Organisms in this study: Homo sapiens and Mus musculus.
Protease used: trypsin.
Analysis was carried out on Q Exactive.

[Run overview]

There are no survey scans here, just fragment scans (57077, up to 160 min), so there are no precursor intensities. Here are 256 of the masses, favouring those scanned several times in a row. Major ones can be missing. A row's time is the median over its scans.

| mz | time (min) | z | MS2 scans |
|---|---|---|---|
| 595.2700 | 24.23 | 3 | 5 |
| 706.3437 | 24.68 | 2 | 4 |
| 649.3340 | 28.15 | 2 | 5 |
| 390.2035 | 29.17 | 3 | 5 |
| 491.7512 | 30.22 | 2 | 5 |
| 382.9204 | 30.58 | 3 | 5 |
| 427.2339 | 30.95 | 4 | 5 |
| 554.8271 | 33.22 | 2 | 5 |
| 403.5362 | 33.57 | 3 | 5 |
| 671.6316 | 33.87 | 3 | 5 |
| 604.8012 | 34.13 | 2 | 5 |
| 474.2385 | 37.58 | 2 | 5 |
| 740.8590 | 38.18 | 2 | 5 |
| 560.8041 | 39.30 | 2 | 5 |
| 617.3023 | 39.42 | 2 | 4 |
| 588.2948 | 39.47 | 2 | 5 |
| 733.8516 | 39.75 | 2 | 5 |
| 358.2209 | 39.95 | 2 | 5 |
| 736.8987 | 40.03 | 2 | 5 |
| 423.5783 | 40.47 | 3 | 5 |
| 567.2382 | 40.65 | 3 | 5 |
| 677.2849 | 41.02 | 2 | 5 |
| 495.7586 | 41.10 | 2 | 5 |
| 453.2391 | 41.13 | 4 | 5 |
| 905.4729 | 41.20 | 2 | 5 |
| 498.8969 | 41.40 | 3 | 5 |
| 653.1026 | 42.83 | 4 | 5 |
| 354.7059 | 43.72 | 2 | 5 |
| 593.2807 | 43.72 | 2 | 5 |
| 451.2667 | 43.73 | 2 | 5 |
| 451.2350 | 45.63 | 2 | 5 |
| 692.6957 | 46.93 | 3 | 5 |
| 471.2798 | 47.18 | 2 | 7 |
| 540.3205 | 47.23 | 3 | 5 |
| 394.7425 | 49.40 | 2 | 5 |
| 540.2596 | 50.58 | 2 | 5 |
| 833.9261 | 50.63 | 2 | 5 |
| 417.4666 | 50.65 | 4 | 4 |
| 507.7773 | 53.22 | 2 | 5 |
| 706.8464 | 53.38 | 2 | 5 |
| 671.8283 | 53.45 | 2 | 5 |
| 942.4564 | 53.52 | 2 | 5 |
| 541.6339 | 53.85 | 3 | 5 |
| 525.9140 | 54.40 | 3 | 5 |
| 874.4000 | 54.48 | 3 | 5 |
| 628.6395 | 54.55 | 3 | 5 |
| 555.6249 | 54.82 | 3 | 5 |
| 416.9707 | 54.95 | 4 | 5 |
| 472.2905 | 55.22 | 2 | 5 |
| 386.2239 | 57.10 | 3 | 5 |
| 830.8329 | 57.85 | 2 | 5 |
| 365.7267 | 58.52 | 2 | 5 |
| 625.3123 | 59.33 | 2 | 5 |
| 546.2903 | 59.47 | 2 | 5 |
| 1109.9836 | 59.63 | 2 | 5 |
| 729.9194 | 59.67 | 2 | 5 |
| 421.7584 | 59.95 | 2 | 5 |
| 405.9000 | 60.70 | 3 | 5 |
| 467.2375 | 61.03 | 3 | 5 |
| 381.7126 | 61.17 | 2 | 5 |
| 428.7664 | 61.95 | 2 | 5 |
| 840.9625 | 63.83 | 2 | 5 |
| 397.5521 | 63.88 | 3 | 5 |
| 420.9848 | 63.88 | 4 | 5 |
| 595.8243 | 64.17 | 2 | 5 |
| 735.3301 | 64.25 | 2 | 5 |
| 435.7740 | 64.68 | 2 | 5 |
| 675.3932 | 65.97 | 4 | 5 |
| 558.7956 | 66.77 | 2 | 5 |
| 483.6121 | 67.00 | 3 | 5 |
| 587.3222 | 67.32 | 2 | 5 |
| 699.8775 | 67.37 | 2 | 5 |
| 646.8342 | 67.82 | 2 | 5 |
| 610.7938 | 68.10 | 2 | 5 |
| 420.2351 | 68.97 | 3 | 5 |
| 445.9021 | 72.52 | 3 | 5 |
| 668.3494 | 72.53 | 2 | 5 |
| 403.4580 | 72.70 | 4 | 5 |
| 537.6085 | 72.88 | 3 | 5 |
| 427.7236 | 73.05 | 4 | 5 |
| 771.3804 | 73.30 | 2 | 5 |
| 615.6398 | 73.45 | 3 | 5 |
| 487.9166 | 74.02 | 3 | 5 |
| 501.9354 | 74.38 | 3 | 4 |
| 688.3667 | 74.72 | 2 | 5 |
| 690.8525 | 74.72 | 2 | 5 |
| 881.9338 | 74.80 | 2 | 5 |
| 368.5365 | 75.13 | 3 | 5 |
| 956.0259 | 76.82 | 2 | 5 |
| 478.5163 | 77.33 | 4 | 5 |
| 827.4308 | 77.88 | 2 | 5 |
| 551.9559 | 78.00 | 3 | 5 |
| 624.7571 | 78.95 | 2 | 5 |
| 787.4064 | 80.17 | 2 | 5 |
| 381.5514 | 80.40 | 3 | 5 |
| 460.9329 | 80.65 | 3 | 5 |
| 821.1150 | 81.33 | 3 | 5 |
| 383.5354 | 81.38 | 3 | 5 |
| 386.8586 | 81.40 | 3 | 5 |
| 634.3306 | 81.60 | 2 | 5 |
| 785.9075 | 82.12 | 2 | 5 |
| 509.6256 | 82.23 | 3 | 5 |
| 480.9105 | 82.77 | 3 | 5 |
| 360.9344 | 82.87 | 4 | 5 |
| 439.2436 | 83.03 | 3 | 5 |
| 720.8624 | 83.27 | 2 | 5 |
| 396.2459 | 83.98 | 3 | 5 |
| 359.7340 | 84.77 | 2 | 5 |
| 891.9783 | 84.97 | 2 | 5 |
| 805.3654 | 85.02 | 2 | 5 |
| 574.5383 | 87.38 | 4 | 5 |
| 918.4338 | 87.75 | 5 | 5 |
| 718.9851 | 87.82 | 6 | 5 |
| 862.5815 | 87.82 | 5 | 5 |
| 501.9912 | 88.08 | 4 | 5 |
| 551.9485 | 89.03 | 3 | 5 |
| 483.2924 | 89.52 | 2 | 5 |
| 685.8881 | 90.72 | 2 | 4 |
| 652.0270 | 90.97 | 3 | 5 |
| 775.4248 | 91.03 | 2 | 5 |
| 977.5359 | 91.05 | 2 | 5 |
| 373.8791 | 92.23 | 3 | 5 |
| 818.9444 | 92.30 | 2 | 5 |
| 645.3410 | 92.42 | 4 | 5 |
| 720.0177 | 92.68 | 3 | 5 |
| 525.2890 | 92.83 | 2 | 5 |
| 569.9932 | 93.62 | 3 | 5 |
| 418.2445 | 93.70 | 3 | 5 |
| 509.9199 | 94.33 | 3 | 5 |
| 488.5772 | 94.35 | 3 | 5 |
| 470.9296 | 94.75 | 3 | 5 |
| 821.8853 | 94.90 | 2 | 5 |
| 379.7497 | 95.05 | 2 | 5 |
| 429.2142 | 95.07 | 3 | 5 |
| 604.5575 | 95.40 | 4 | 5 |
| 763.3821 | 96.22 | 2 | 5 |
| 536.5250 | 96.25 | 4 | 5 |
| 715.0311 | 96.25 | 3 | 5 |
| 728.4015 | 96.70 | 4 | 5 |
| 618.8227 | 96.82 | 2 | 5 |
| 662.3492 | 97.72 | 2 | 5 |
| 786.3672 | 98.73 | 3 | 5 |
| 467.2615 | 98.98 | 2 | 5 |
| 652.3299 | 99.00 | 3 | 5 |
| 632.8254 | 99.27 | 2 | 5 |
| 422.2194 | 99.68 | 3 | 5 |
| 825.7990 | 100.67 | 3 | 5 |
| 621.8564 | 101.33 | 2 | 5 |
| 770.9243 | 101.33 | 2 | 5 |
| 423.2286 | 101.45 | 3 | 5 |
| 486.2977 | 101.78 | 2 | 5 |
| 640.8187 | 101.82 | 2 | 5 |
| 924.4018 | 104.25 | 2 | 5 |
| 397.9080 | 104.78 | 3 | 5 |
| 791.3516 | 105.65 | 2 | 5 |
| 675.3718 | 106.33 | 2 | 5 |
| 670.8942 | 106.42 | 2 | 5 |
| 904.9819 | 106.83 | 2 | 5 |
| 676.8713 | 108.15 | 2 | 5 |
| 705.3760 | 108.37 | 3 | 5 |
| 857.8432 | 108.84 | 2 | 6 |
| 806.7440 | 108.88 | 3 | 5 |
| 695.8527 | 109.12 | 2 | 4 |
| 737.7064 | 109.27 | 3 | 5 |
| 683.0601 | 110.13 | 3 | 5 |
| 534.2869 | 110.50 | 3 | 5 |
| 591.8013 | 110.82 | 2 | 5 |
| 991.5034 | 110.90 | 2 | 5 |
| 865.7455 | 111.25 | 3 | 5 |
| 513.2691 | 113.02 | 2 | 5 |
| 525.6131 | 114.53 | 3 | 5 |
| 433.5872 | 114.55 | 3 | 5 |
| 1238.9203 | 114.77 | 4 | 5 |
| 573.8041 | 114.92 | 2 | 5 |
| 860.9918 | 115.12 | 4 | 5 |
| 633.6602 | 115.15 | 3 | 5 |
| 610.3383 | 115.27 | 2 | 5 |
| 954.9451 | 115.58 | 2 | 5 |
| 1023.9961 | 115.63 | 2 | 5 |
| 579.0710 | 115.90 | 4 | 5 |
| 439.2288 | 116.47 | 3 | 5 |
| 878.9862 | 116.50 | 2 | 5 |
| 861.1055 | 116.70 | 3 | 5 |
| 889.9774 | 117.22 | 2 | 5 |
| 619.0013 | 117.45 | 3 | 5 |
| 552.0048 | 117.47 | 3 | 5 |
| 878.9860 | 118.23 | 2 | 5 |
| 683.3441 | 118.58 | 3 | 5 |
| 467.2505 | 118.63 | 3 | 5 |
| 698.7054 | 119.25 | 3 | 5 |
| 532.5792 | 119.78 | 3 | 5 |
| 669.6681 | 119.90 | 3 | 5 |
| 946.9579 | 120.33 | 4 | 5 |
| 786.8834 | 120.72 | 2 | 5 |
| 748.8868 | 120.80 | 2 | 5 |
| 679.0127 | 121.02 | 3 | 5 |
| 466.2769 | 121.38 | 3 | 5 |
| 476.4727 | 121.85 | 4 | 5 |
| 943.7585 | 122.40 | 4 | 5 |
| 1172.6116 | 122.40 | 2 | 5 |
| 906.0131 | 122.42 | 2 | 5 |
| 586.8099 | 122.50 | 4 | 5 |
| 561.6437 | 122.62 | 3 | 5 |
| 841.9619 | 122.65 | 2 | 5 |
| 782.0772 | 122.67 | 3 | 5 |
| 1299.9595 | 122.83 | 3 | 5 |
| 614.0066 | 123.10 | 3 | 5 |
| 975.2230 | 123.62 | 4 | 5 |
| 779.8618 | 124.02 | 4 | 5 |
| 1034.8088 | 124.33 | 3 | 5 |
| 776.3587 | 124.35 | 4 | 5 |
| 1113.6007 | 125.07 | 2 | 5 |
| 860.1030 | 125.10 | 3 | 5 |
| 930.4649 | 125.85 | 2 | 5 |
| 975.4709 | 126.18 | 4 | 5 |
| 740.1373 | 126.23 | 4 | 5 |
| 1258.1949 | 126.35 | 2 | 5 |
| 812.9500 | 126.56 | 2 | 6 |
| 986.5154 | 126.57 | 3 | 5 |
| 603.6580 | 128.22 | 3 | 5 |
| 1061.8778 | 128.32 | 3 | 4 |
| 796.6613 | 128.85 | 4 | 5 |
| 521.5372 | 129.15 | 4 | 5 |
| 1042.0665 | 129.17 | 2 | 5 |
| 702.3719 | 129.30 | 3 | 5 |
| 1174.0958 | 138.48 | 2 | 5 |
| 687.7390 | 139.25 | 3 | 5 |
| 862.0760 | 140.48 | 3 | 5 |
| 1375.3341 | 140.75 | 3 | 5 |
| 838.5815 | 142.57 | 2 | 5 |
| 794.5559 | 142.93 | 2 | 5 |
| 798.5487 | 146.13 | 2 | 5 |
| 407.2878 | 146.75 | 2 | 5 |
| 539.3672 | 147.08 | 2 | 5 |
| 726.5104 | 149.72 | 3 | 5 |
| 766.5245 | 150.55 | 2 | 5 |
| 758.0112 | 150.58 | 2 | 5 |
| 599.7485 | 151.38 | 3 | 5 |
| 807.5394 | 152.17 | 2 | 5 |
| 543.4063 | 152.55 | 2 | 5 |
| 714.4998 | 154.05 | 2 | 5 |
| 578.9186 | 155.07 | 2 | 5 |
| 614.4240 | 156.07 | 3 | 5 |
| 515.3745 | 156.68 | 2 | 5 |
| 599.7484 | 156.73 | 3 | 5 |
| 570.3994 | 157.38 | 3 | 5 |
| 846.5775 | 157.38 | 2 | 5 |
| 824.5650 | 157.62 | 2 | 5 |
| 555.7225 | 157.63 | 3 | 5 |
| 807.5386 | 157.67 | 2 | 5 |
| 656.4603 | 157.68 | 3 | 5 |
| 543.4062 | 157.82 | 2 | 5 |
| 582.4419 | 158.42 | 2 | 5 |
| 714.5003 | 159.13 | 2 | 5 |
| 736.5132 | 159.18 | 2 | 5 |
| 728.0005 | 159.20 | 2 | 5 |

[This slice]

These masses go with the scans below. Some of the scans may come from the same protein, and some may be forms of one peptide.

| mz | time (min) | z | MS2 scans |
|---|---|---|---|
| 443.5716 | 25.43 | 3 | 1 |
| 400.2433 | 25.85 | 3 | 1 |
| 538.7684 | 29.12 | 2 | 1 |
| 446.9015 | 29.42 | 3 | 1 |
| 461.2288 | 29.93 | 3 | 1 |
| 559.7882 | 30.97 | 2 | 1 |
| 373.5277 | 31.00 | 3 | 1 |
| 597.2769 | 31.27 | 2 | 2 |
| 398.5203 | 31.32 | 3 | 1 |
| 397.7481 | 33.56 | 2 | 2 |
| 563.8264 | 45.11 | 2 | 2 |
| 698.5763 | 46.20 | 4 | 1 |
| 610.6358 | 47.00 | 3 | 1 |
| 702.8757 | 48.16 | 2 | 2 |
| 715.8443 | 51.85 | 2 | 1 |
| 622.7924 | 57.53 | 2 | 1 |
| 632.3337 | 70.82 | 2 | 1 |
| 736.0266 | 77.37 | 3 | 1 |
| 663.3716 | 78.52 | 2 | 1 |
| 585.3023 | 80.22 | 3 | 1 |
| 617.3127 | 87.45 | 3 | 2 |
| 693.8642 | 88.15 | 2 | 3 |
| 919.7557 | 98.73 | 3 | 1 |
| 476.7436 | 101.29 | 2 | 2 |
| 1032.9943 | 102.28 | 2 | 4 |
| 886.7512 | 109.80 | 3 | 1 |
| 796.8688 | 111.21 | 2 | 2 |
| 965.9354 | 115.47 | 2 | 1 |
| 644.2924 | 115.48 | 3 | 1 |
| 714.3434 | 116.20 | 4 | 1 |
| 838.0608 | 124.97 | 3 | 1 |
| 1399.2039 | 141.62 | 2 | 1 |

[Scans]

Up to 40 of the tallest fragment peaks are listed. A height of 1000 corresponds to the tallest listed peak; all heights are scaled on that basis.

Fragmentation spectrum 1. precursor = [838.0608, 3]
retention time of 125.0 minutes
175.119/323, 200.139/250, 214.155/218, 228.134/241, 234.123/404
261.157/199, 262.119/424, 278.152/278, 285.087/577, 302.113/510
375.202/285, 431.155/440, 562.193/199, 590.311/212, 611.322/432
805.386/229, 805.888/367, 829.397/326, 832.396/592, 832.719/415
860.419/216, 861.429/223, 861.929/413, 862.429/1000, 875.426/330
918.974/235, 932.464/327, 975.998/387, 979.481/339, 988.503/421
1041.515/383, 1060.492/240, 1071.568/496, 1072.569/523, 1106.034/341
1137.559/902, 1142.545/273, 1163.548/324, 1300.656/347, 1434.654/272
Peak assignments: 1137.559 y10 | 302.113 b2 | 431.155 b3 | 611.322 y5 | 861.929 y15^2 | 1041.515 y18^2 | 805.888 y14^2 13C | 1106.034 y19^2 | 1163.548 y20^2 | 278.152 y2 | 805.386 y14^2 | 562.193 b4
Call: WDEMN(deam)ILATYHPADKDYGLMK - 70% / WDEMNILATYHPADKDYGLMK selected as M+1 - 10%
Either deamidation, or the instrument picked a heavier isotope.

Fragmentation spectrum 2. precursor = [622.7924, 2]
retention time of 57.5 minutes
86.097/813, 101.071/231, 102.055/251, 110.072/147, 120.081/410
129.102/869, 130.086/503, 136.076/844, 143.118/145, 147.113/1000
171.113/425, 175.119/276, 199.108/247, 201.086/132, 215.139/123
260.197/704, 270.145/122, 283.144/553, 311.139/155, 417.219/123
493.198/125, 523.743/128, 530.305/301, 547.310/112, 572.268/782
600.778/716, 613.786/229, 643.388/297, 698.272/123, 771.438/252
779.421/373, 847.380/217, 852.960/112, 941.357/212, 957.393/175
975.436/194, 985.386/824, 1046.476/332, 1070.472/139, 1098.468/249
Peak assignments: 147.113 y1 | 129.102 y1-H2O | 136.076 Y immonium | 985.386 b9 | 86.097 L/I immonium | 572.268 y10^2 | 260.197 y2 | 130.086 y1-NH3 | 171.113 a2 | 1046.476 y9 | 102.055 E immonium | 1098.468 b10 | 199.108 b2 | 101.071 Q immonium | 613.786 precursor-H2O^2 | 847.380 y7 | 975.436 y8 | 957.393 a9 | 1070.472 a10 | 523.743 y9^2 | 698.272 b6 | 270.145 b3 | 547.310 y5
Call: TPAQYDASELK plus a sodium ion in place of a proton (+21.982 Da), site not determined - 90%

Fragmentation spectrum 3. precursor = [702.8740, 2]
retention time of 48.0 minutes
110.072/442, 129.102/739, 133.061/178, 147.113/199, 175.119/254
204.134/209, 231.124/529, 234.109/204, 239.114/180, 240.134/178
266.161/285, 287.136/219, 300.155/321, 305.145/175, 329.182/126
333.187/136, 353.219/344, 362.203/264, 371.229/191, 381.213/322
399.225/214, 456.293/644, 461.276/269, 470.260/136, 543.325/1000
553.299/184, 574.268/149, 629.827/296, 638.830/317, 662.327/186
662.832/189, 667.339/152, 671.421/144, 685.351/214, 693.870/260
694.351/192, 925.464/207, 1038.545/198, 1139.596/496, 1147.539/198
Peak assignments: 129.102 y1-H2O | 1139.596 y11 | 110.072 H immonium | 638.830 y12^2 | 629.827 b12^2 | 266.161 b2 | 461.276 y5 | 362.203 y4 | 693.870 precursor-H2O^2 | 204.134 y2 | 925.464 y9 | 147.113 y1 | 1038.545 y10 | 329.182 y7-H2O^2
Call: KHTLSYVDVGTGK - 90%

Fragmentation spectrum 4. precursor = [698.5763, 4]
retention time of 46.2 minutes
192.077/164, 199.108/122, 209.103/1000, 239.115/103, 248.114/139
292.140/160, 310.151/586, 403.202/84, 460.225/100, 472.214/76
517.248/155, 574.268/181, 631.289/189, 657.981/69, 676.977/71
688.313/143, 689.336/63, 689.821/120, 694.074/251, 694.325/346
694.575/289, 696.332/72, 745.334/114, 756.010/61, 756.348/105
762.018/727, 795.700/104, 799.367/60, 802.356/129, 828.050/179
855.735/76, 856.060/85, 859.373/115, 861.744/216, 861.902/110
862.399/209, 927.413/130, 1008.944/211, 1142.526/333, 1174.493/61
Peak assignments: 209.103 b2 | 762.018 y28^3 | 310.151 b3 | 694.325 precursor-NH3^4 | 1142.526 y28^2 | 694.575 precursor-NH3^4 13C | 694.074 precursor-H2O^4 | 1008.944 y25^2 | 631.289 y9 | 574.268 y8 | 828.050 y30^3 | 292.140 b3-H2O | 517.248 y7 | 688.313 y10 | 927.413 y24^2 | 802.356 y12 | 199.108 int. TP | 859.373 y13 | 745.334 y11 | 795.700 y29^3 | 239.115 int. HT | 460.225 y6 | 403.202 y5 | 1174.493 y18
Call: AHTPTPGIYMGRPTHSGGGGGGGGGGGGGGGGR - 99%

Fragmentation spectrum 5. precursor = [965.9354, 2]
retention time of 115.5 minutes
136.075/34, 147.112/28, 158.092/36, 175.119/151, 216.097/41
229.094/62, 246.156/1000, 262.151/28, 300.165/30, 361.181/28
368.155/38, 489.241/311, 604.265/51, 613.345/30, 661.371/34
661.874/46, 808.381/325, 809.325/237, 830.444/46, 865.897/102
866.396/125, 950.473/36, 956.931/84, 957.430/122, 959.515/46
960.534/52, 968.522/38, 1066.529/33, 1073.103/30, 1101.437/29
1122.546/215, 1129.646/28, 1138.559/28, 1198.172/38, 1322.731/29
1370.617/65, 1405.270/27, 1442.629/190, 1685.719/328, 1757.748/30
Peak assignments: 246.156 y2 | 1685.719 b15 | 489.241 y4 | 809.325 b8 | 1122.546 y9 | 1442.629 b13 | 175.119 y1 | 866.396 y15^2 13C | 957.430 precursor-NH3^2 | 865.897 y15^2 | 956.931 precursor-H2O^2 | 604.265 y5 | 830.444 y7 | 158.092 y1-NH3 | 136.075 Y immonium | 1101.437 b10 | 361.181 y3
Call: AEDGSVIDYELIDQDAR plus a sodium ion in place of a proton (+21.982 Da), site not determined - 90%

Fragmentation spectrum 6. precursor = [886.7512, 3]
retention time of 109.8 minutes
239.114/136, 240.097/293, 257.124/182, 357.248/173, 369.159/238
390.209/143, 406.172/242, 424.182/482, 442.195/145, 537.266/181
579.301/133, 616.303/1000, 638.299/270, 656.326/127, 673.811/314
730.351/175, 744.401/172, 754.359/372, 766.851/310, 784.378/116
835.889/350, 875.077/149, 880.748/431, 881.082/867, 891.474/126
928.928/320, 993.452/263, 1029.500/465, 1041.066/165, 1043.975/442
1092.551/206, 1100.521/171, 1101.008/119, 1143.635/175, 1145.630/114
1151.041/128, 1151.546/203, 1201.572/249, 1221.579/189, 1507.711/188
Peak assignments: 616.303 y5 | 881.082 precursor-NH3^3 | 1043.975 y17^2 | 880.748 precursor-H2O^3 | 754.359 y13^2 | 835.889 y14^2 | 928.928 y15^2 | 240.097 b2-NH3 | 993.452 y16^2 | 1201.572 y20^2 | 1092.551 y9 | 1151.546 b9 | 1221.579 y10 | 1507.711 y13 | 257.124 b2 | 744.401 y6 | 1100.521 y18^2 | 442.195 b4-NH3 | 390.209 y3 | 239.114 b2-H2O | 1151.041 y19^2 | 656.326 b6-NH3 | 891.474 y7 | 784.378 b7-H2O
Call: QQTTLTEWYSAQENSFKPESQR - 99%

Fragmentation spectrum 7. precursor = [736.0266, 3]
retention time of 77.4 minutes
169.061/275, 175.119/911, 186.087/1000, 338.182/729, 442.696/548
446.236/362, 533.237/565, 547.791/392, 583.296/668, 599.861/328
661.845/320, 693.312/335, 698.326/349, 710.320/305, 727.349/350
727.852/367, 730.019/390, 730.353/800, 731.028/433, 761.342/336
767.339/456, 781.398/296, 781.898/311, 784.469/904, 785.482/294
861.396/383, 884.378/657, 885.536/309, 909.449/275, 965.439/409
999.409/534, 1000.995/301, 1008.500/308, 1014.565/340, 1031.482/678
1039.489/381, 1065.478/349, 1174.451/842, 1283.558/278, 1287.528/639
Peak assignments: 175.119 y1 | 730.353 precursor-NH3^3 | 338.182 int. SLH | 583.296 y5 | 884.378 y8 | 442.696 y8^2 | 999.409 y9 | 547.791 b10^2 | 730.019 precursor-H2O^3 | 861.396 y16^2 | 1039.489 y19^2 | 446.236 y4 | 698.326 y6 | 761.342 y14^2 | 661.845 b12^2 | 1283.558 y12
Call: KGWLSLHTGNLDGEDHAAER - 99%

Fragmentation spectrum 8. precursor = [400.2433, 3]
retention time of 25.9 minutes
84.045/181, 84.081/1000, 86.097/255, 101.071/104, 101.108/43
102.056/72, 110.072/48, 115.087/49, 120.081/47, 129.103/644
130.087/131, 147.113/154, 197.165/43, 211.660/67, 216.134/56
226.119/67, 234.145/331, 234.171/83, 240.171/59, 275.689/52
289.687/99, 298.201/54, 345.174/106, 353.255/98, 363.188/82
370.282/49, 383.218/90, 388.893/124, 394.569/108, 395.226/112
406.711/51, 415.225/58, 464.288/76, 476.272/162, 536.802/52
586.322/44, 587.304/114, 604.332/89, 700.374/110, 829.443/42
Peak assignments: 84.081 K-NH3 immonium | 129.103 b2^2 | 234.145 y2 | 86.097 L/I immonium | 84.045 E-H2O immonium | 476.272 y4 | 147.113 y1 | 130.087 y1-NH3 | 587.304 y5-NH3 | 394.569 precursor-NH3^3 | 345.174 y3-H2O | 101.071 Q immonium | 289.687 b5-NH3^2 | 353.255 b3-NH3 | 604.332 y5 | 234.171 b4^2 | 363.188 y3 | 102.056 E immonium | 226.119 int. PQ | 240.171 b2-NH3 | 415.225 y7^2 | 216.134 y2-H2O | 298.201 b5^2 | 406.711 y7-NH3^2 | 370.282 b3 | 586.322 y5-H2O | 101.108 a1 | 829.443 y7
Call: KKIPQQLESK - 99%

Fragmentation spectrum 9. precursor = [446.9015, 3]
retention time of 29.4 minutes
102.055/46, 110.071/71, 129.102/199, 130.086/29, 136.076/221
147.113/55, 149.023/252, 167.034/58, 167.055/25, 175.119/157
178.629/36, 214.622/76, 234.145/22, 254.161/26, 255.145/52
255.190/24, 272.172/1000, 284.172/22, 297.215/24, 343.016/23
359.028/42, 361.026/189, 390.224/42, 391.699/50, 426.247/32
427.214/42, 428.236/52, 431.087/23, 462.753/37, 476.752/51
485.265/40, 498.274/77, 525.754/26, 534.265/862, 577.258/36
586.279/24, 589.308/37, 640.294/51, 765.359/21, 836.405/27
Peak assignments: 272.172 y2 | 534.265 b10^2 | 175.119 y1 | 214.622 b3^2 | 255.145 y2-NH3 | 428.236 b3 | 476.752 b9^2 | 391.699 b7^2 | 102.055 E immonium | 427.214 b8^2 | 836.405 b8-NH3 | 254.161 y2-H2O | 525.754 b10-NH3^2 | 765.359 b7-NH3
Call: RRDPAGEAVDPR - 99%

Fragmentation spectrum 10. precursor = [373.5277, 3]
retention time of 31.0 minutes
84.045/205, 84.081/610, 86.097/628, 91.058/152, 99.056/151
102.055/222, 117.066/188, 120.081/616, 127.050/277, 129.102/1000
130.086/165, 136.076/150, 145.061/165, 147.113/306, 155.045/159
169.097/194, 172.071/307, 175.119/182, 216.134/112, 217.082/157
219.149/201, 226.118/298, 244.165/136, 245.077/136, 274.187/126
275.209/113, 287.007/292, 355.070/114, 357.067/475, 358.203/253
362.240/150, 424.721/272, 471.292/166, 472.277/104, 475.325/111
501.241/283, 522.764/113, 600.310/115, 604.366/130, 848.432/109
Peak assignments: 129.102 y1-H2O | 86.097 L/I immonium | 84.081 K-NH3 immonium | 172.071 b2 | 147.113 y1 | 424.721 y7^2 | 358.203 y6-H2O^2 | 102.055 E immonium | 84.045 E-H2O immonium | 130.086 y1-NH3 | 155.045 b2-NH3 | 362.240 y3 | 604.366 y5 | 275.209 y2 | 522.764 y9-NH3^2 | 475.325 y4 | 848.432 y7
Call: GNVDEELSKK - 99%

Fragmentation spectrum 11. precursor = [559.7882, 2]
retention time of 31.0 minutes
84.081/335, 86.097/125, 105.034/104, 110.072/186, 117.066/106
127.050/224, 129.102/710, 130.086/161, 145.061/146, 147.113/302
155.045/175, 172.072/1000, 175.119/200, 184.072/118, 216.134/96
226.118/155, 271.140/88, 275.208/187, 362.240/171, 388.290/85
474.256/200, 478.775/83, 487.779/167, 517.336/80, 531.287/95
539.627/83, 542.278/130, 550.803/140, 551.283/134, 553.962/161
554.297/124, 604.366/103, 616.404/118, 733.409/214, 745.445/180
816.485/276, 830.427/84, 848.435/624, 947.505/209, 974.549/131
The same neutral mass as scan 10, at another charge and at about the same time. Shared peaks include that scan's b2, y1, y2, y3, y5 and y7.
Peak assignments: 172.072 b2 | 129.102 y1-H2O | 848.435 y7 | 84.081 K-NH3 immonium | 147.113 y1 | 733.409 y6 | 947.505 y8 | 474.256 y8^2 | 275.208 y2 | 155.045 b2-NH3 | 362.240 y3 | 130.086 y1-NH3 | 86.097 L/I immonium | 604.366 y5 | 216.134 int. SK | 271.140 b3 | 830.427 y7-H2O
Call: GNVDEELSKK - 99%
Probable co-eluting peptide: GSGTAEVELKK [z=2] - 145.061 b2 | 388.290 y3 | 517.336 y4 | 616.404 y5 | 745.445 y6 | 816.485 y7 | 974.549 y9

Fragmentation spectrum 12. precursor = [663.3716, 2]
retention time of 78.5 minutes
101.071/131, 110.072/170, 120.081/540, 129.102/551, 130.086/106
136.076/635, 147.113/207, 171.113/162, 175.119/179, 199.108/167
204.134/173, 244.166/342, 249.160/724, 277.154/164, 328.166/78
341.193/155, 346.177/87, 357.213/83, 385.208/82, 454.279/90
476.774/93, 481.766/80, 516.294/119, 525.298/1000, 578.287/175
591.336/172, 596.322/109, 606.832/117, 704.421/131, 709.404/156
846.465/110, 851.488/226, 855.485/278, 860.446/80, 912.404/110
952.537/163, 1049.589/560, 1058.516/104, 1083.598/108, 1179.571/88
Peak assignments: 525.298 y9^2 | 249.160 a2 | 136.076 Y immonium | 1049.589 y9 | 129.102 y1-H2O | 120.081 F immonium | 851.488 y7 | 147.113 y1 | 204.134 y2 | 591.336 y5 | 110.072 H immonium | 199.108 int. PT | 277.154 b2 | 952.537 y8 | 171.113 int. PT-CO | 709.404 int. PTFLHL | 341.193 y3 | 704.421 y6 | 516.294 y9-H2O^2 | 606.832 y10^2 | 596.322 int. PTFLH | 130.086 y1-NH3 | 476.774 y8^2 | 454.279 y4 | 346.177 int. PTF | 328.166 int. PTF-H2O
Call: IYPTFLHLHGK - 99%

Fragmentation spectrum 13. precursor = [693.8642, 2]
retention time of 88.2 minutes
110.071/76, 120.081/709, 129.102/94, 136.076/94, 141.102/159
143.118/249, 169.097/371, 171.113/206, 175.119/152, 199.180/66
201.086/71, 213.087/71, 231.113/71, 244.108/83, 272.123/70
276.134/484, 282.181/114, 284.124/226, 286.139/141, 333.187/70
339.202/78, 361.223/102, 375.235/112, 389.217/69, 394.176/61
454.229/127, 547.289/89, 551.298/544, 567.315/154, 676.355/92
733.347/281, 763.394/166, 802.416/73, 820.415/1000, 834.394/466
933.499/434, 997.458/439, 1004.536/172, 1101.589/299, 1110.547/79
Peak assignments: 820.415 y8 | 551.298 y11^2 | 933.499 y9 | 169.097 int. PA | 1101.589 y11 | 143.118 a2 | 284.124 int. DPA | 171.113 b2 | 1004.536 y10 | 763.394 y7 | 141.102 int. PA-CO | 567.315 b6 | 175.119 y1 | 286.139 b3 | 454.229 b5 | 282.181 int. PAL | 339.202 int. PALG | 213.087 int. DP | 333.187 y3
Call: GLDPALGSETLASR - 99%
Probable co-eluting peptide: AGFLYTGEGDTVR [z=2] - 276.134 b3 | 375.235 y3 | 389.217 b4 | 733.347 y7 | 834.394 y8 | 997.458 y9 | 1110.547 y10

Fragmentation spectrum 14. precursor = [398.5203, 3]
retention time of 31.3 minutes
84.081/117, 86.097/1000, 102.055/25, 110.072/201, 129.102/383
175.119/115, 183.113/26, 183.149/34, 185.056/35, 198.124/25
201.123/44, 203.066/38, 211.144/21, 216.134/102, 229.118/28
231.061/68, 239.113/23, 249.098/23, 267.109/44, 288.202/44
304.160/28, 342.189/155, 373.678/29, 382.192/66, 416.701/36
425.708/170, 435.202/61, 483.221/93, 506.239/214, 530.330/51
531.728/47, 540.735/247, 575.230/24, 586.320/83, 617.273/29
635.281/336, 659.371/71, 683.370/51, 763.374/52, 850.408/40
Peak assignments: 86.097 L/I immonium | 635.281 y5 | 540.735 y9^2 | 506.239 y4 | 425.708 y7^2 | 84.081 K-NH3 immonium | 175.119 y1 | 216.134 int. SK | 483.221 y8^2 | 231.061 int. DD | 382.192 y6^2 | 435.202 y3 | 763.374 y6 | 531.728 y9-H2O^2 | 201.123 a2 | 850.408 y7 | 203.066 int. DS | 416.701 y7-H2O^2 | 185.056 int. DS-H2O | 373.678 y6-NH3^2 | 617.273 y5-H2O | 229.118 b2 | 304.160 y2 | 198.124 int. SK-H2O | 102.055 E immonium
Call: IDDSKEAMER - 99%

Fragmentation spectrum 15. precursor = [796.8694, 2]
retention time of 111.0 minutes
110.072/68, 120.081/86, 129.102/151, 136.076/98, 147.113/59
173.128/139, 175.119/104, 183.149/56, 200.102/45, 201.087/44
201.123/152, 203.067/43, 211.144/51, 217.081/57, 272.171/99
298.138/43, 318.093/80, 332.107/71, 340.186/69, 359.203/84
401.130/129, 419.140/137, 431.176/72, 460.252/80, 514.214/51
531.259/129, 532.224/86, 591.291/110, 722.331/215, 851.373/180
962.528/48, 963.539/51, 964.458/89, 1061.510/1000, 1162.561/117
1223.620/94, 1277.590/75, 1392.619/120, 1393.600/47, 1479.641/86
Peak assignments: 1061.510 y9 | 722.331 y6 | 851.373 y7 | 201.123 b2 | 173.128 a2 | 419.140 int. SDDT | 531.259 y9^2 | 1392.619 y12 | 1162.561 y10 | 591.291 y5 | 175.119 y1 | 272.171 y2 | 964.458 y8 | 1479.641 y13 | 532.224 b5 | 359.203 y3 | 318.093 int. SDD | 460.252 y4 | 1277.590 y11 | 431.176 b4 | 332.107 int. DDT | 340.186 int. PLE | 217.081 int. DT | 183.149 int. PL-CO | 514.214 b5-H2O | 211.144 int. PL | 298.138 b3-H2O | 203.067 int. SD
Call: ISDDTPLEMMTSPR - 99%

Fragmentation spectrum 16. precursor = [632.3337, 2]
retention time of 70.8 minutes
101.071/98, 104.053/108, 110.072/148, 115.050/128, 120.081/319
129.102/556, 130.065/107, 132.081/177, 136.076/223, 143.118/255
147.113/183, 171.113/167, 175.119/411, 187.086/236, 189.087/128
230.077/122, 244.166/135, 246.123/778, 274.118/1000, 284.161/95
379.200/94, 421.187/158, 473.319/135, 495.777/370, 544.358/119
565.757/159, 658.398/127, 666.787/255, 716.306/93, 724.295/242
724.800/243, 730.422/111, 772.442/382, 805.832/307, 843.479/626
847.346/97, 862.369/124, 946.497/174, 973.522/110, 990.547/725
Peak assignments: 274.118 b2 | 246.123 a2 | 990.547 y9 | 843.479 y8 | 175.119 y1 | 772.442 y7 | 495.777 y9^2 | 120.081 F immonium | 143.118 int. GL-CO | 171.113 int. GL | 421.187 b3 | 473.319 y4 | 658.398 y6 | 544.358 y5 | 973.522 y9-NH3
Call: SWFANNAGLKR - 99%

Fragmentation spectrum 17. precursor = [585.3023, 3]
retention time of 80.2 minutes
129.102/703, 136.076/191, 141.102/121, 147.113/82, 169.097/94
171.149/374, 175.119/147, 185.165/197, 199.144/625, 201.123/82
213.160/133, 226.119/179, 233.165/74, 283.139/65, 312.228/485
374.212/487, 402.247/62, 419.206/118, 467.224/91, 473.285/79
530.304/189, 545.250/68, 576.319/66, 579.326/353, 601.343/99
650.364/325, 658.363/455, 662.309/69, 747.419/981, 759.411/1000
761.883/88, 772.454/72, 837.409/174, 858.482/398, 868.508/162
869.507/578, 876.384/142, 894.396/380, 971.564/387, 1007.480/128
Peak assignments: 747.419 y7 | 374.212 y7^2 | 894.396 b9 | 579.326 y5 | 650.364 y6 | 136.076 Y immonium | 226.119 int. PAG | 175.119 y1 | 876.384 b9-H2O | 1007.480 b10 | 467.224 b4 | 201.123 b2
Call: LSHEGPGSELPAGALYR - 90%

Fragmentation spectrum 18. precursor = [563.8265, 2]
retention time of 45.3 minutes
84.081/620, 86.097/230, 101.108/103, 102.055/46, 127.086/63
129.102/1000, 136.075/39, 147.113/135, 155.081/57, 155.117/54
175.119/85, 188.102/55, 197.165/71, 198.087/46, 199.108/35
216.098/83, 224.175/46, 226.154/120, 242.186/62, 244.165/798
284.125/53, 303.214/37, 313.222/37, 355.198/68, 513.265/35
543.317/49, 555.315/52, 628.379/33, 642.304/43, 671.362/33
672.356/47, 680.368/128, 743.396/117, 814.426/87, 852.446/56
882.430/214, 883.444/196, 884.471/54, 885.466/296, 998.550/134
Peak assignments: 129.102 y1-H2O | 244.165 y2 | 84.081 K-NH3 immonium | 885.466 y9 | 86.097 L/I immonium | 147.113 y1 | 998.550 y10 | 226.154 y2-H2O | 743.396 y7 | 101.108 a1 | 814.426 y8 | 355.198 y3-H2O | 242.186 b2 | 555.315 precursor-NH3^2 | 543.317 y5 | 672.356 y6 | 102.055 E immonium | 224.175 b2-H2O | 313.222 b3
Call: KLAAAEGLEPK - 99%

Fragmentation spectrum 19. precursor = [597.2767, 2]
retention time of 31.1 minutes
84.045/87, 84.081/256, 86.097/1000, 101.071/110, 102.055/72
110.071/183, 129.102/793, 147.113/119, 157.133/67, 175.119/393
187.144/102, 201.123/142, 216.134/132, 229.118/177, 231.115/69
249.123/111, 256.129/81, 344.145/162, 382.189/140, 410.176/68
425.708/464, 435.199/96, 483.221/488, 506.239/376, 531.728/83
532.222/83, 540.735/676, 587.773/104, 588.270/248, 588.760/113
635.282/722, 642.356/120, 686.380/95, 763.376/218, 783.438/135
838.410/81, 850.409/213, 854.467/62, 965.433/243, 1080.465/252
Same neutral mass as scan 14, at another charge and at about the same time. The peaks in common include scan 14's y4, y5, y6, y6^2, y7, y7^2, y8^2 and y9^2.
Peak assignments: 86.097 L/I immonium | 635.282 y5 | 540.735 y9^2 | 483.221 y8^2 | 425.708 y7^2 | 175.119 y1 | 506.239 y4 | 84.081 K-NH3 immonium | 1080.465 y9 | 588.270 precursor-H2O^2 | 965.433 y8 | 763.376 y6 | 850.409 y7 | 229.118 b2 | 344.145 b3 | 201.123 a2 | 382.189 y6^2 | 216.134 int. SK | 588.760 precursor-NH3^2 | 435.199 y3 | 84.045 E-H2O immonium | 531.728 y9-H2O^2 | 532.222 y9-NH3^2 | 102.055 E immonium
Call: IDDSKEAMER - 99%

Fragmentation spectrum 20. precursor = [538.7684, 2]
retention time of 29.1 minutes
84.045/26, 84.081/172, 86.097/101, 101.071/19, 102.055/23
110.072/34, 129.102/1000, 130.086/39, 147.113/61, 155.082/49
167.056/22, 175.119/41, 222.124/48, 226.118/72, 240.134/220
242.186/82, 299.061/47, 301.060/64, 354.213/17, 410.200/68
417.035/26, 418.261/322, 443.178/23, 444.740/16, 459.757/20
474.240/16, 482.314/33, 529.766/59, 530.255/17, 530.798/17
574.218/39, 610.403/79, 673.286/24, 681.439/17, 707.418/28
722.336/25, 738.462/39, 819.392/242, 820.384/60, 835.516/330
Peak assignments: 129.102 y1-H2O | 819.392 y7 | 240.134 b2-H2O | 84.081 K-NH3 immonium | 410.200 y7^2 | 147.113 y1 | 529.766 precursor-H2O^2 | 130.086 y1-NH3 | 574.218 int. PSEEM | 84.045 E-H2O immonium | 722.336 y6 | 673.286 int. PSEEMV | 443.178 int. PSEE | 102.055 a1 | 530.255 precursor-NH3^2
Call: EKPSEEMVK - 99%
Probable co-eluting peptide: LKPGAPLRPK [z=2] - 242.186 b2 | 610.403 y5 | 681.439 y6 | 738.462 y7 | 835.516 y8

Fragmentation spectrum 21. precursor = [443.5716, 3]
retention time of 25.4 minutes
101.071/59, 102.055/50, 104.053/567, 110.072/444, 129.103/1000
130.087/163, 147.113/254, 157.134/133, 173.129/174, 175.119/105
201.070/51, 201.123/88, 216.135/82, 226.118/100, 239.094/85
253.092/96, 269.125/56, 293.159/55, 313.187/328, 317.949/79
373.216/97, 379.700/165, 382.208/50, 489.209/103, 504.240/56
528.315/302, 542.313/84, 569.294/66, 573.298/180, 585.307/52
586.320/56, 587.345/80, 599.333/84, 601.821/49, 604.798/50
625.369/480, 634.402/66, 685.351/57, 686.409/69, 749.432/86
Peak assignments: 129.103 y1-H2O | 104.053 M immonium | 625.369 y6 | 313.187 y6^2 | 528.315 y5 | 147.113 y1 | 130.087 y1-NH3 | 489.209 b4 | 599.333 y11^2 | 542.313 y10^2 | 216.135 y4^2 | 269.125 int. PGN | 382.208 int. PGNL
Call: MNKDSKPPGNLK - 99%

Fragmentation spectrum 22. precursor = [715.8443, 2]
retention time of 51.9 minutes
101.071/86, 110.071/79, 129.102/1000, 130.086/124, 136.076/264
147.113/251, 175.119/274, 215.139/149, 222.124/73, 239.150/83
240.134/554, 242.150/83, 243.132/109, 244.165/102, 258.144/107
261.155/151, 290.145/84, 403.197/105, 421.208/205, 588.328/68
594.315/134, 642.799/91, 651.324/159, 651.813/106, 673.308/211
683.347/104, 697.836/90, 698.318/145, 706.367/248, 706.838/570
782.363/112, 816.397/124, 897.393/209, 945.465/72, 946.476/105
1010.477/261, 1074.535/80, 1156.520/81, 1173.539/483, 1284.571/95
Peak assignments: 129.102 y1-H2O | 706.838 precursor-H2O^2 | 240.134 b2-H2O | 1173.539 y9 | 136.076 Y immonium | 1010.477 y8 | 147.113 y1 | 421.208 b3 | 130.086 y1-NH3 | 258.144 b2 | 403.197 b3-H2O | 1284.571 b10 | 1156.520 y9-NH3
Call: KEYTMGWMKEK - 80% / EKYTMGWMKEK - 5%
The peaks leave doubt about the order of one residue pair.

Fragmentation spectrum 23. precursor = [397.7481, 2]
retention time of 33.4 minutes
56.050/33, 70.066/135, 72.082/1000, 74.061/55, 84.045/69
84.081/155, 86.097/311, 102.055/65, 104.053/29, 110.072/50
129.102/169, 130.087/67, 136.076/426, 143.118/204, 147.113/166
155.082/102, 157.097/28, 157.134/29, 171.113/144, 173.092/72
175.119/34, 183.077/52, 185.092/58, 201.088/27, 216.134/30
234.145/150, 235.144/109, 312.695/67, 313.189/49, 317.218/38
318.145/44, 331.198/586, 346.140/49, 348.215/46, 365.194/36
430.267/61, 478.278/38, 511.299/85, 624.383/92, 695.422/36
Peak assignments: 72.082 V immonium | 86.097 L/I immonium | 143.118 a2 | 129.102 y1-H2O | 147.113 y1 | 84.081 K-NH3 immonium | 171.113 b2 | 624.383 y6 | 511.299 y5 | 312.695 y6^2 | 130.087 y1-NH3 | 110.072 H immonium | 348.215 y7^2 | 478.278 b5 | 317.218 y3 | 365.194 int. LGHG | 695.422 y7
Call: VALGHGLK - 99%

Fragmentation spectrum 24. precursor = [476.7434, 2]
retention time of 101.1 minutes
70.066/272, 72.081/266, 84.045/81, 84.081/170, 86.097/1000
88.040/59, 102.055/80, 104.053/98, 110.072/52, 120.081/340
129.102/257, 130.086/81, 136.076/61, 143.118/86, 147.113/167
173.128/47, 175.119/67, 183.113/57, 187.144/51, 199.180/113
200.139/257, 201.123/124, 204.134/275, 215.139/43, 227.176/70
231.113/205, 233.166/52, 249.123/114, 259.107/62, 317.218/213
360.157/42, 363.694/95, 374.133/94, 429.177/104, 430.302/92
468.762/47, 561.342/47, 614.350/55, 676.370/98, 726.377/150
Peak assignments: 86.097 L/I immonium | 120.081 F immonium | 204.134 y2 | 129.102 y1-H2O | 317.218 y3 | 84.081 K-NH3 immonium | 147.113 y1 | 249.123 a2 | 199.180 int. IL-CO | 676.370 y6 | 104.053 M immonium | 374.133 b3-H2O | 430.302 y4 | 84.045 E-H2O immonium | 130.086 y1-NH3 | 102.055 a1 | 227.176 int. IL | 259.107 b2-H2O | 88.040 D immonium | 561.342 y5 | 360.157 int. DMI
Call: EFDMILGK - 99%

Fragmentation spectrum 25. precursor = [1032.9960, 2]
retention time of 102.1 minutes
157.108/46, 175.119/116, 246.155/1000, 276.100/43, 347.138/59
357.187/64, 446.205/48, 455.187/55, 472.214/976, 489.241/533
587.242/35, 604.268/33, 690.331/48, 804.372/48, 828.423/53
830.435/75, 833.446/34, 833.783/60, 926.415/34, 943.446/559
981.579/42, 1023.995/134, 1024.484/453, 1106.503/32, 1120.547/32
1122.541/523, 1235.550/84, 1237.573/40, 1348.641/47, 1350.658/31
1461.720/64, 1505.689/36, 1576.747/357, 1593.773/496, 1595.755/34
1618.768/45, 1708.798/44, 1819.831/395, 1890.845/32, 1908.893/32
Compared with scan 5, the neutral mass is about 134.12 Da heavier. Recurring here: scan 5's y1, y2, y4, y5, y7 and y9. Shifted by that mass: that scan's b8 to 943.446 (b9 here), b10 to 1235.550 (b11 here), b13 to 1576.747 (b14 here), b15 to 1819.831 (b16 here).
Peak assignments: 246.155 y2 | 472.214 b4 | 943.446 b9 | 489.241 y4 | 1122.541 y9 | 1593.773 y14 | 1024.484 precursor-NH3^2 | 1819.831 b16 | 1576.747 b14 | 1023.995 precursor-H2O^2 | 175.119 y1 | 1235.550 b11 | 830.435 y7 | 1461.720 b13 | 357.187 b3 | 455.187 b4-NH3 | 828.423 b8 | 1348.641 b12 | 157.108 y1-H2O | 1708.798 y15 | 1237.573 y10 | 587.242 y5-NH3 | 926.415 b9-NH3 | 604.268 y5 | 1908.893 y17 | 1106.503 b10 | 1350.658 y11
Call: RAEDGSVIDYELIDQDAR - 99%

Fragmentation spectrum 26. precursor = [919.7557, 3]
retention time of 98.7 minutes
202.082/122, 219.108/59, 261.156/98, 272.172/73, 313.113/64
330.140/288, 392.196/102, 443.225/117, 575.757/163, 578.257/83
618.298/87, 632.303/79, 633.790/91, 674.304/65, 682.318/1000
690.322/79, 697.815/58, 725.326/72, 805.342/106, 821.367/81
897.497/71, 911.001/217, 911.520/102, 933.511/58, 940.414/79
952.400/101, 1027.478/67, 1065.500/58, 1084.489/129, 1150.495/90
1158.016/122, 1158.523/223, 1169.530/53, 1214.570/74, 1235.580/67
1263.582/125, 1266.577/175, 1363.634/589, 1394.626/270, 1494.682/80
Peak assignments: 682.318 y13^2 | 1363.634 y13 | 1394.626 b13 | 1266.577 y12 | 575.757 b11^2 | 1263.582 b12 | 392.196 y4 | 261.156 y3 | 633.790 y12^2 | 1150.495 b11 | 578.257 y6 | 1494.682 y14 | 940.414 y9 | 632.303 b12^2 | 725.326 y7 | 313.113 b3-H2O | 697.815 b13^2 | 1169.530 y11
Call: SDQLFNGHGGHIMPPTQSQFGEMGGK - 90%

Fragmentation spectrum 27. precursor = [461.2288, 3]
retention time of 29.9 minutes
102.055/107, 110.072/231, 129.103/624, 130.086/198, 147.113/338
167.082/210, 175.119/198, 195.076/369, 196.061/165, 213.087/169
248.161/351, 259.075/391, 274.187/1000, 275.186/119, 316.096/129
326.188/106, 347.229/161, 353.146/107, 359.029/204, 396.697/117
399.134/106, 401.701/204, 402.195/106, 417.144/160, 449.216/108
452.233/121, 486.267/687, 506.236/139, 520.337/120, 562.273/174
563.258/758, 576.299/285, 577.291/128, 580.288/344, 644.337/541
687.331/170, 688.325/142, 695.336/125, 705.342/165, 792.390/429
Peak assignments: 563.258 b6-NH3 | 129.103 y1-H2O | 248.161 y2 | 580.288 b6 | 147.113 y1 | 576.299 y5 | 110.072 H immonium | 401.701 y7^2 | 130.086 y1-NH3 | 562.273 b6-H2O | 687.331 y6-H2O | 705.342 y6 | 347.229 y3 | 506.236 b5-NH3 | 449.216 b4-NH3 | 102.055 E immonium
Call: QLHSGGPENDVTK - 99%

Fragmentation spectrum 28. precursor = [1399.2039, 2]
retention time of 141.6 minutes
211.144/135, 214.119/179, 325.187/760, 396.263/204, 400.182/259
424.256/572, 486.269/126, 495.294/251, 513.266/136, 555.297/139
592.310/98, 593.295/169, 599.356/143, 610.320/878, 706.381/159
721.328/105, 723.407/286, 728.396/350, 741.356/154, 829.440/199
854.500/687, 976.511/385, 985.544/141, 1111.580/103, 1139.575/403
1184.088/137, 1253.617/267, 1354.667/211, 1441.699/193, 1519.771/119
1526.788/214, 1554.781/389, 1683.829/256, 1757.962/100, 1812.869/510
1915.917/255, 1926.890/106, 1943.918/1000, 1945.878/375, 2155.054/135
Peak assignments: 1943.918 b16 | 610.320 int. PLNVAD | 325.187 int. PLN | 854.500 y8 | 424.256 int. PLNV | 1812.869 b15 | 1139.575 b9 | 1554.781 b13 | 976.511 b8 | 728.396 b6 | 1253.617 b10 | 400.182 int. NVAD | 1683.829 b14 | 1915.917 a16 | 495.294 int. PLNVA | 1526.788 y14-H2O | 1354.667 b11 | 829.440 b7 | 1441.699 b12 | 214.119 int. NV | 599.356 b5 | 985.544 y9 | 1184.088 b20^2 | 211.144 int. PL | 486.269 b4 | 1926.890 b16-NH3 | 1111.580 a9
Call: TLRDIETFYNTSIEEMPLNVADLI - 99%

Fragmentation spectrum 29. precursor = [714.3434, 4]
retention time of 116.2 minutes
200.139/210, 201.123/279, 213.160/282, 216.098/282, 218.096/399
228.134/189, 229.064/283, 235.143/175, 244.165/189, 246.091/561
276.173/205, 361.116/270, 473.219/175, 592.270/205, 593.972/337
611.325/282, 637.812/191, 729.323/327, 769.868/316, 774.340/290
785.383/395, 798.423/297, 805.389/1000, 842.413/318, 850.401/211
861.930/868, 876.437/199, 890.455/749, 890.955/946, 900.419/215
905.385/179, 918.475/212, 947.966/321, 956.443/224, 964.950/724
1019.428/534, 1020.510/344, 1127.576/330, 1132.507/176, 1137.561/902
Peak assignments: 805.389 y14^2 | 1137.561 y10 | 861.930 y15^2 | 1019.428 b8 | 769.868 y13^2 | 774.340 b6 | 216.098 b2 | 611.325 y5 | 918.475 y16^2 | 850.401 b14-H2O^2 | 637.812 y11^2 | 905.385 b7 | 1132.507 b9
Call: SQKWDEMNILATYHPADKDYGLMK - 90%

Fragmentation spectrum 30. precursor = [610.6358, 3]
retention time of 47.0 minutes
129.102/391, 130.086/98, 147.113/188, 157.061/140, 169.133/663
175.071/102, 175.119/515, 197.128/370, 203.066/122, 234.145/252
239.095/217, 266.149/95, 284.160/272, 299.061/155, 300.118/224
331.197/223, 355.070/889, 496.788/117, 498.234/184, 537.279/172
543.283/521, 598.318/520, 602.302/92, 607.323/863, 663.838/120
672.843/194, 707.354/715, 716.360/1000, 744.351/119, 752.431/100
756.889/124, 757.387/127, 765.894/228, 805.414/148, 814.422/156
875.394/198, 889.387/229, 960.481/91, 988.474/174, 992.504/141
Peak assignments: 716.360 y13^2 | 607.323 y11^2 | 707.354 y13-H2O^2 | 169.133 int. PV-CO | 543.283 y15^3 | 598.318 y11-H2O^2 | 175.119 y1 | 197.128 int. PV | 284.160 int. PVS | 765.894 y14^2 | 300.118 b3 | 672.843 y12^2 | 814.422 y15^2 | 805.414 y15-H2O^2 | 757.387 y14-NH3^2 | 756.889 y14-H2O^2 | 203.066 b2 | 663.838 y12-H2O^2 | 175.071 a2 | 266.149 int. PVS-H2O
Call: SDPVSMPGSSRPVSDRR - 90%

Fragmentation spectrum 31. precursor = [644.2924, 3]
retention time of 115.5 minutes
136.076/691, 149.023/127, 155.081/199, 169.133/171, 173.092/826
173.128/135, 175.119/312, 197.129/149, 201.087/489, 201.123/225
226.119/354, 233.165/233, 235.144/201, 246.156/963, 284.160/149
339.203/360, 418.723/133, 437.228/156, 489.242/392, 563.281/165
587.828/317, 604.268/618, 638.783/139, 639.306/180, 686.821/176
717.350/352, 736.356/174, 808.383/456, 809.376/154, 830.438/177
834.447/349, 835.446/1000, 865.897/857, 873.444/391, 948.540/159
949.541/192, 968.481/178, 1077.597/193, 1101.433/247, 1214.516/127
Same neutral mass as scan 5, in a different charge state and at about the same time. A modification may sit on another residue here, which would move the fragments between the two sites. Recurring here: that scan's b10, y1, y2, y4, y5, y7 and y15^2.
Peak assignments: 246.156 y2 | 865.897 y15^2 | 173.092 a2 | 136.076 Y immonium | 604.268 y5 | 201.087 b2 | 808.383 y14^2 | 489.242 y4 | 717.350 y6 | 175.119 y1 | 1101.433 b10 | 830.438 y7 | 686.821 y11^2 | 736.356 y12^2 | 1214.516 b11
Call: AEDGSVIDYELIDQDAR with a sodium ion in place of a proton (+21.982 Da); the site is not settled - 90%

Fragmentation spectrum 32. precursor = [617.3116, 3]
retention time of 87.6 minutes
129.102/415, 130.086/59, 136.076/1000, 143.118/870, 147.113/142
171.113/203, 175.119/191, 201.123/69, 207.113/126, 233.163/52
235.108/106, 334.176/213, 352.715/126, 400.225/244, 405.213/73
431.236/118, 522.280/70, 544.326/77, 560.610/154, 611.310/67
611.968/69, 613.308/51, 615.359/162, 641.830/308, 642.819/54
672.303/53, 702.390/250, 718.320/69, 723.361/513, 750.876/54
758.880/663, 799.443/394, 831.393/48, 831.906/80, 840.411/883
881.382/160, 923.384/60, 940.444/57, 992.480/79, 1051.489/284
Peak assignments: 136.076 Y immonium | 840.411 y14^2 | 143.118 a2 | 758.880 y13^2 | 723.361 y12^2 | 799.443 y7 | 641.830 y11^2 | 1051.489 b9 | 702.390 y6 | 400.225 y7^2 | 334.176 b3 | 171.113 b2 | 175.119 y1 | 615.359 y5 | 560.610 y14^3 | 207.113 int. YA-CO | 431.236 y3 | 235.108 int. YA | 831.906 y14-NH3^2 | 544.326 y4 | 405.213 b4 | 611.310 precursor-H2O^3 | 923.384 b8
Call: GIYAYGFEKPSAIQQR, carrying a sodium ion in place of a proton (+21.982 Da) at an undetermined site - 90%

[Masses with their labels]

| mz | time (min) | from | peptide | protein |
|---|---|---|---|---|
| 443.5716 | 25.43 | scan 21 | MNKDSKPPGNLK | PRKDC |
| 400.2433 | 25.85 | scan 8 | KKIPQQLESK | EIF5B |
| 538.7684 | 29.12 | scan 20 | EKPSEEMVK | INTS3 |
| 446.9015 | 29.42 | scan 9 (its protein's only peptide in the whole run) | RRDPAGEAVDPR | ZCCHC3 (rests on one peptide) |
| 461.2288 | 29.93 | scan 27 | QLHSGGPENDVTK | KNSTRN |
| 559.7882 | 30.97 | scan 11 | GNVDEELSKK | PPP1R2 |
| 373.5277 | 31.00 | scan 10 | GNVDEELSKK | PPP1R2 |
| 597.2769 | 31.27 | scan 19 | IDDSKEAMER | TRA2A |
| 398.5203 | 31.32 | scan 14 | IDDSKEAMER | TRA2A |
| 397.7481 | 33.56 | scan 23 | VALGHGLK | SSRP1 |
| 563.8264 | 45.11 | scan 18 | KLAAAEGLEPK | PPP1R2 (or a close relative) |
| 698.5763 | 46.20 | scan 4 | AHTPTPGIYMGRPTHSGGGGGGGGGGGGGGGGR | TRA2A |
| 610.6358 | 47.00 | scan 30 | SDPVSMPGSSRPVSDRR | BCAS3 |
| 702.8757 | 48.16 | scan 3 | KHTLSYVDVGTGK | SDHA |
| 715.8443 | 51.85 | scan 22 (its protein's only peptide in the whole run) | KEYTMGWMKEK (uncertain) | Sirt2, if the peptide is right (rests on one peptide) |
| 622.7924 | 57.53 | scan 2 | TPAQYDASELK plus a sodium ion in place of a proton (+21.982 Da), site not determined | ANXA2 (or a close relative) |
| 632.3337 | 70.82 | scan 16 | SWFANNAGLKR | BCAS3 |
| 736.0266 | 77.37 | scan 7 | KGWLSLHTGNLDGEDHAAER | MRPS24 |
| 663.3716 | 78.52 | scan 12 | IYPTFLHLHGK | SSRP1 |
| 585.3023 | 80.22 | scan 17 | LSHEGPGSELPAGALYR | DCTN1 |
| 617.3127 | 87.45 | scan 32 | GIYAYGFEKPSAIQQR and a sodium ion in place of a proton (+21.982 Da), position not fixed by the fragments | EIF4A1 (or a close relative) |
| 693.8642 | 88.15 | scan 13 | GLDPALGSETLASR | KNSTRN |
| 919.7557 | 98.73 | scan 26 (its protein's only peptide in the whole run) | SDQLFNGHGGHIMPPTQSQFGEMGGK | Eif4g2 (rests on one peptide) |
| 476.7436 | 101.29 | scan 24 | EFDMILGK | NUP93 |
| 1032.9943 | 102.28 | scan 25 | RAEDGSVIDYELIDQDAR | ANXA2 |
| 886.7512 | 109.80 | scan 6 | QQTTLTEWYSAQENSFKPESQR | YTHDC2 |
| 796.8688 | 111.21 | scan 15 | ISDDTPLEMMTSPR | BCAS3 |
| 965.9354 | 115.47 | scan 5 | AEDGSVIDYELIDQDAR plus a sodium ion in place of a proton (+21.982 Da), site not determined | ANXA2 |
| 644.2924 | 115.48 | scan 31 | AEDGSVIDYELIDQDAR, carrying a sodium ion in place of a proton (+21.982 Da) at an undetermined site | ANXA2 |
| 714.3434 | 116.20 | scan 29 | SQKWDEMNILATYHPADKDYGLMK | PPP1R2 |
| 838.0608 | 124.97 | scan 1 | WDEMN(deam)ILATYHPADKDYGLMK (uncertain) | PPP1R2, if the peptide is right |
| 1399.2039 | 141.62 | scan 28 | TLRDIETFYNTSIEEMPLNVADLI | EIF4A1 |

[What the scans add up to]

- Scans 2, 5, 25 and 31: 3 peptides of Annexin A2 (ANXA2, P07355). These scans cover residues 105-115 and 179-196 of its 339 residues. 1 of the peptides could also come from a close relative.
- Scans 4, 14 and 19: 2 peptides of Transformer-2 protein homolog alpha (TRA2A, Q13595). These scans cover residues 170-179 and 200-232 of its 282 residues.
- Scans 10, 11, 18 and 29: 3 peptides of Protein phosphatase inhibitor 2 (PPP1R2, P41236). These scans cover residues 34-67 and 103-113 of its 205 residues. 1 of the peptides could also come from a close relative. Scan 1 may belong here too.
- Scans 12 and 23: 2 peptides of FACT complex subunit SSRP1 (SSRP1, Q08945). These scans cover residues 56-63 and 218-228 of its 709 residues.
- Scans 13 and 27: 2 peptides of Small kinetochore-associated protein (KNSTRN, Q9Y448). These scans cover residues 125-137 and 225-238 of its 316 residues.
- Scans 15, 16 and 30: 3 peptides of BCAS3 microtubule associated cell migration factor (BCAS3, Q9H6U6). These scans cover residues 590-600, 638-651 and 797-813 of its 928 residues.
- Scans 28 and 32: 2 peptides of Eukaryotic initiation factor 4A-I (EIF4A1, P60842). These scans cover residues 46-61 and 383-406 of its 406 residues. 1 of the peptides could also come from a close relative.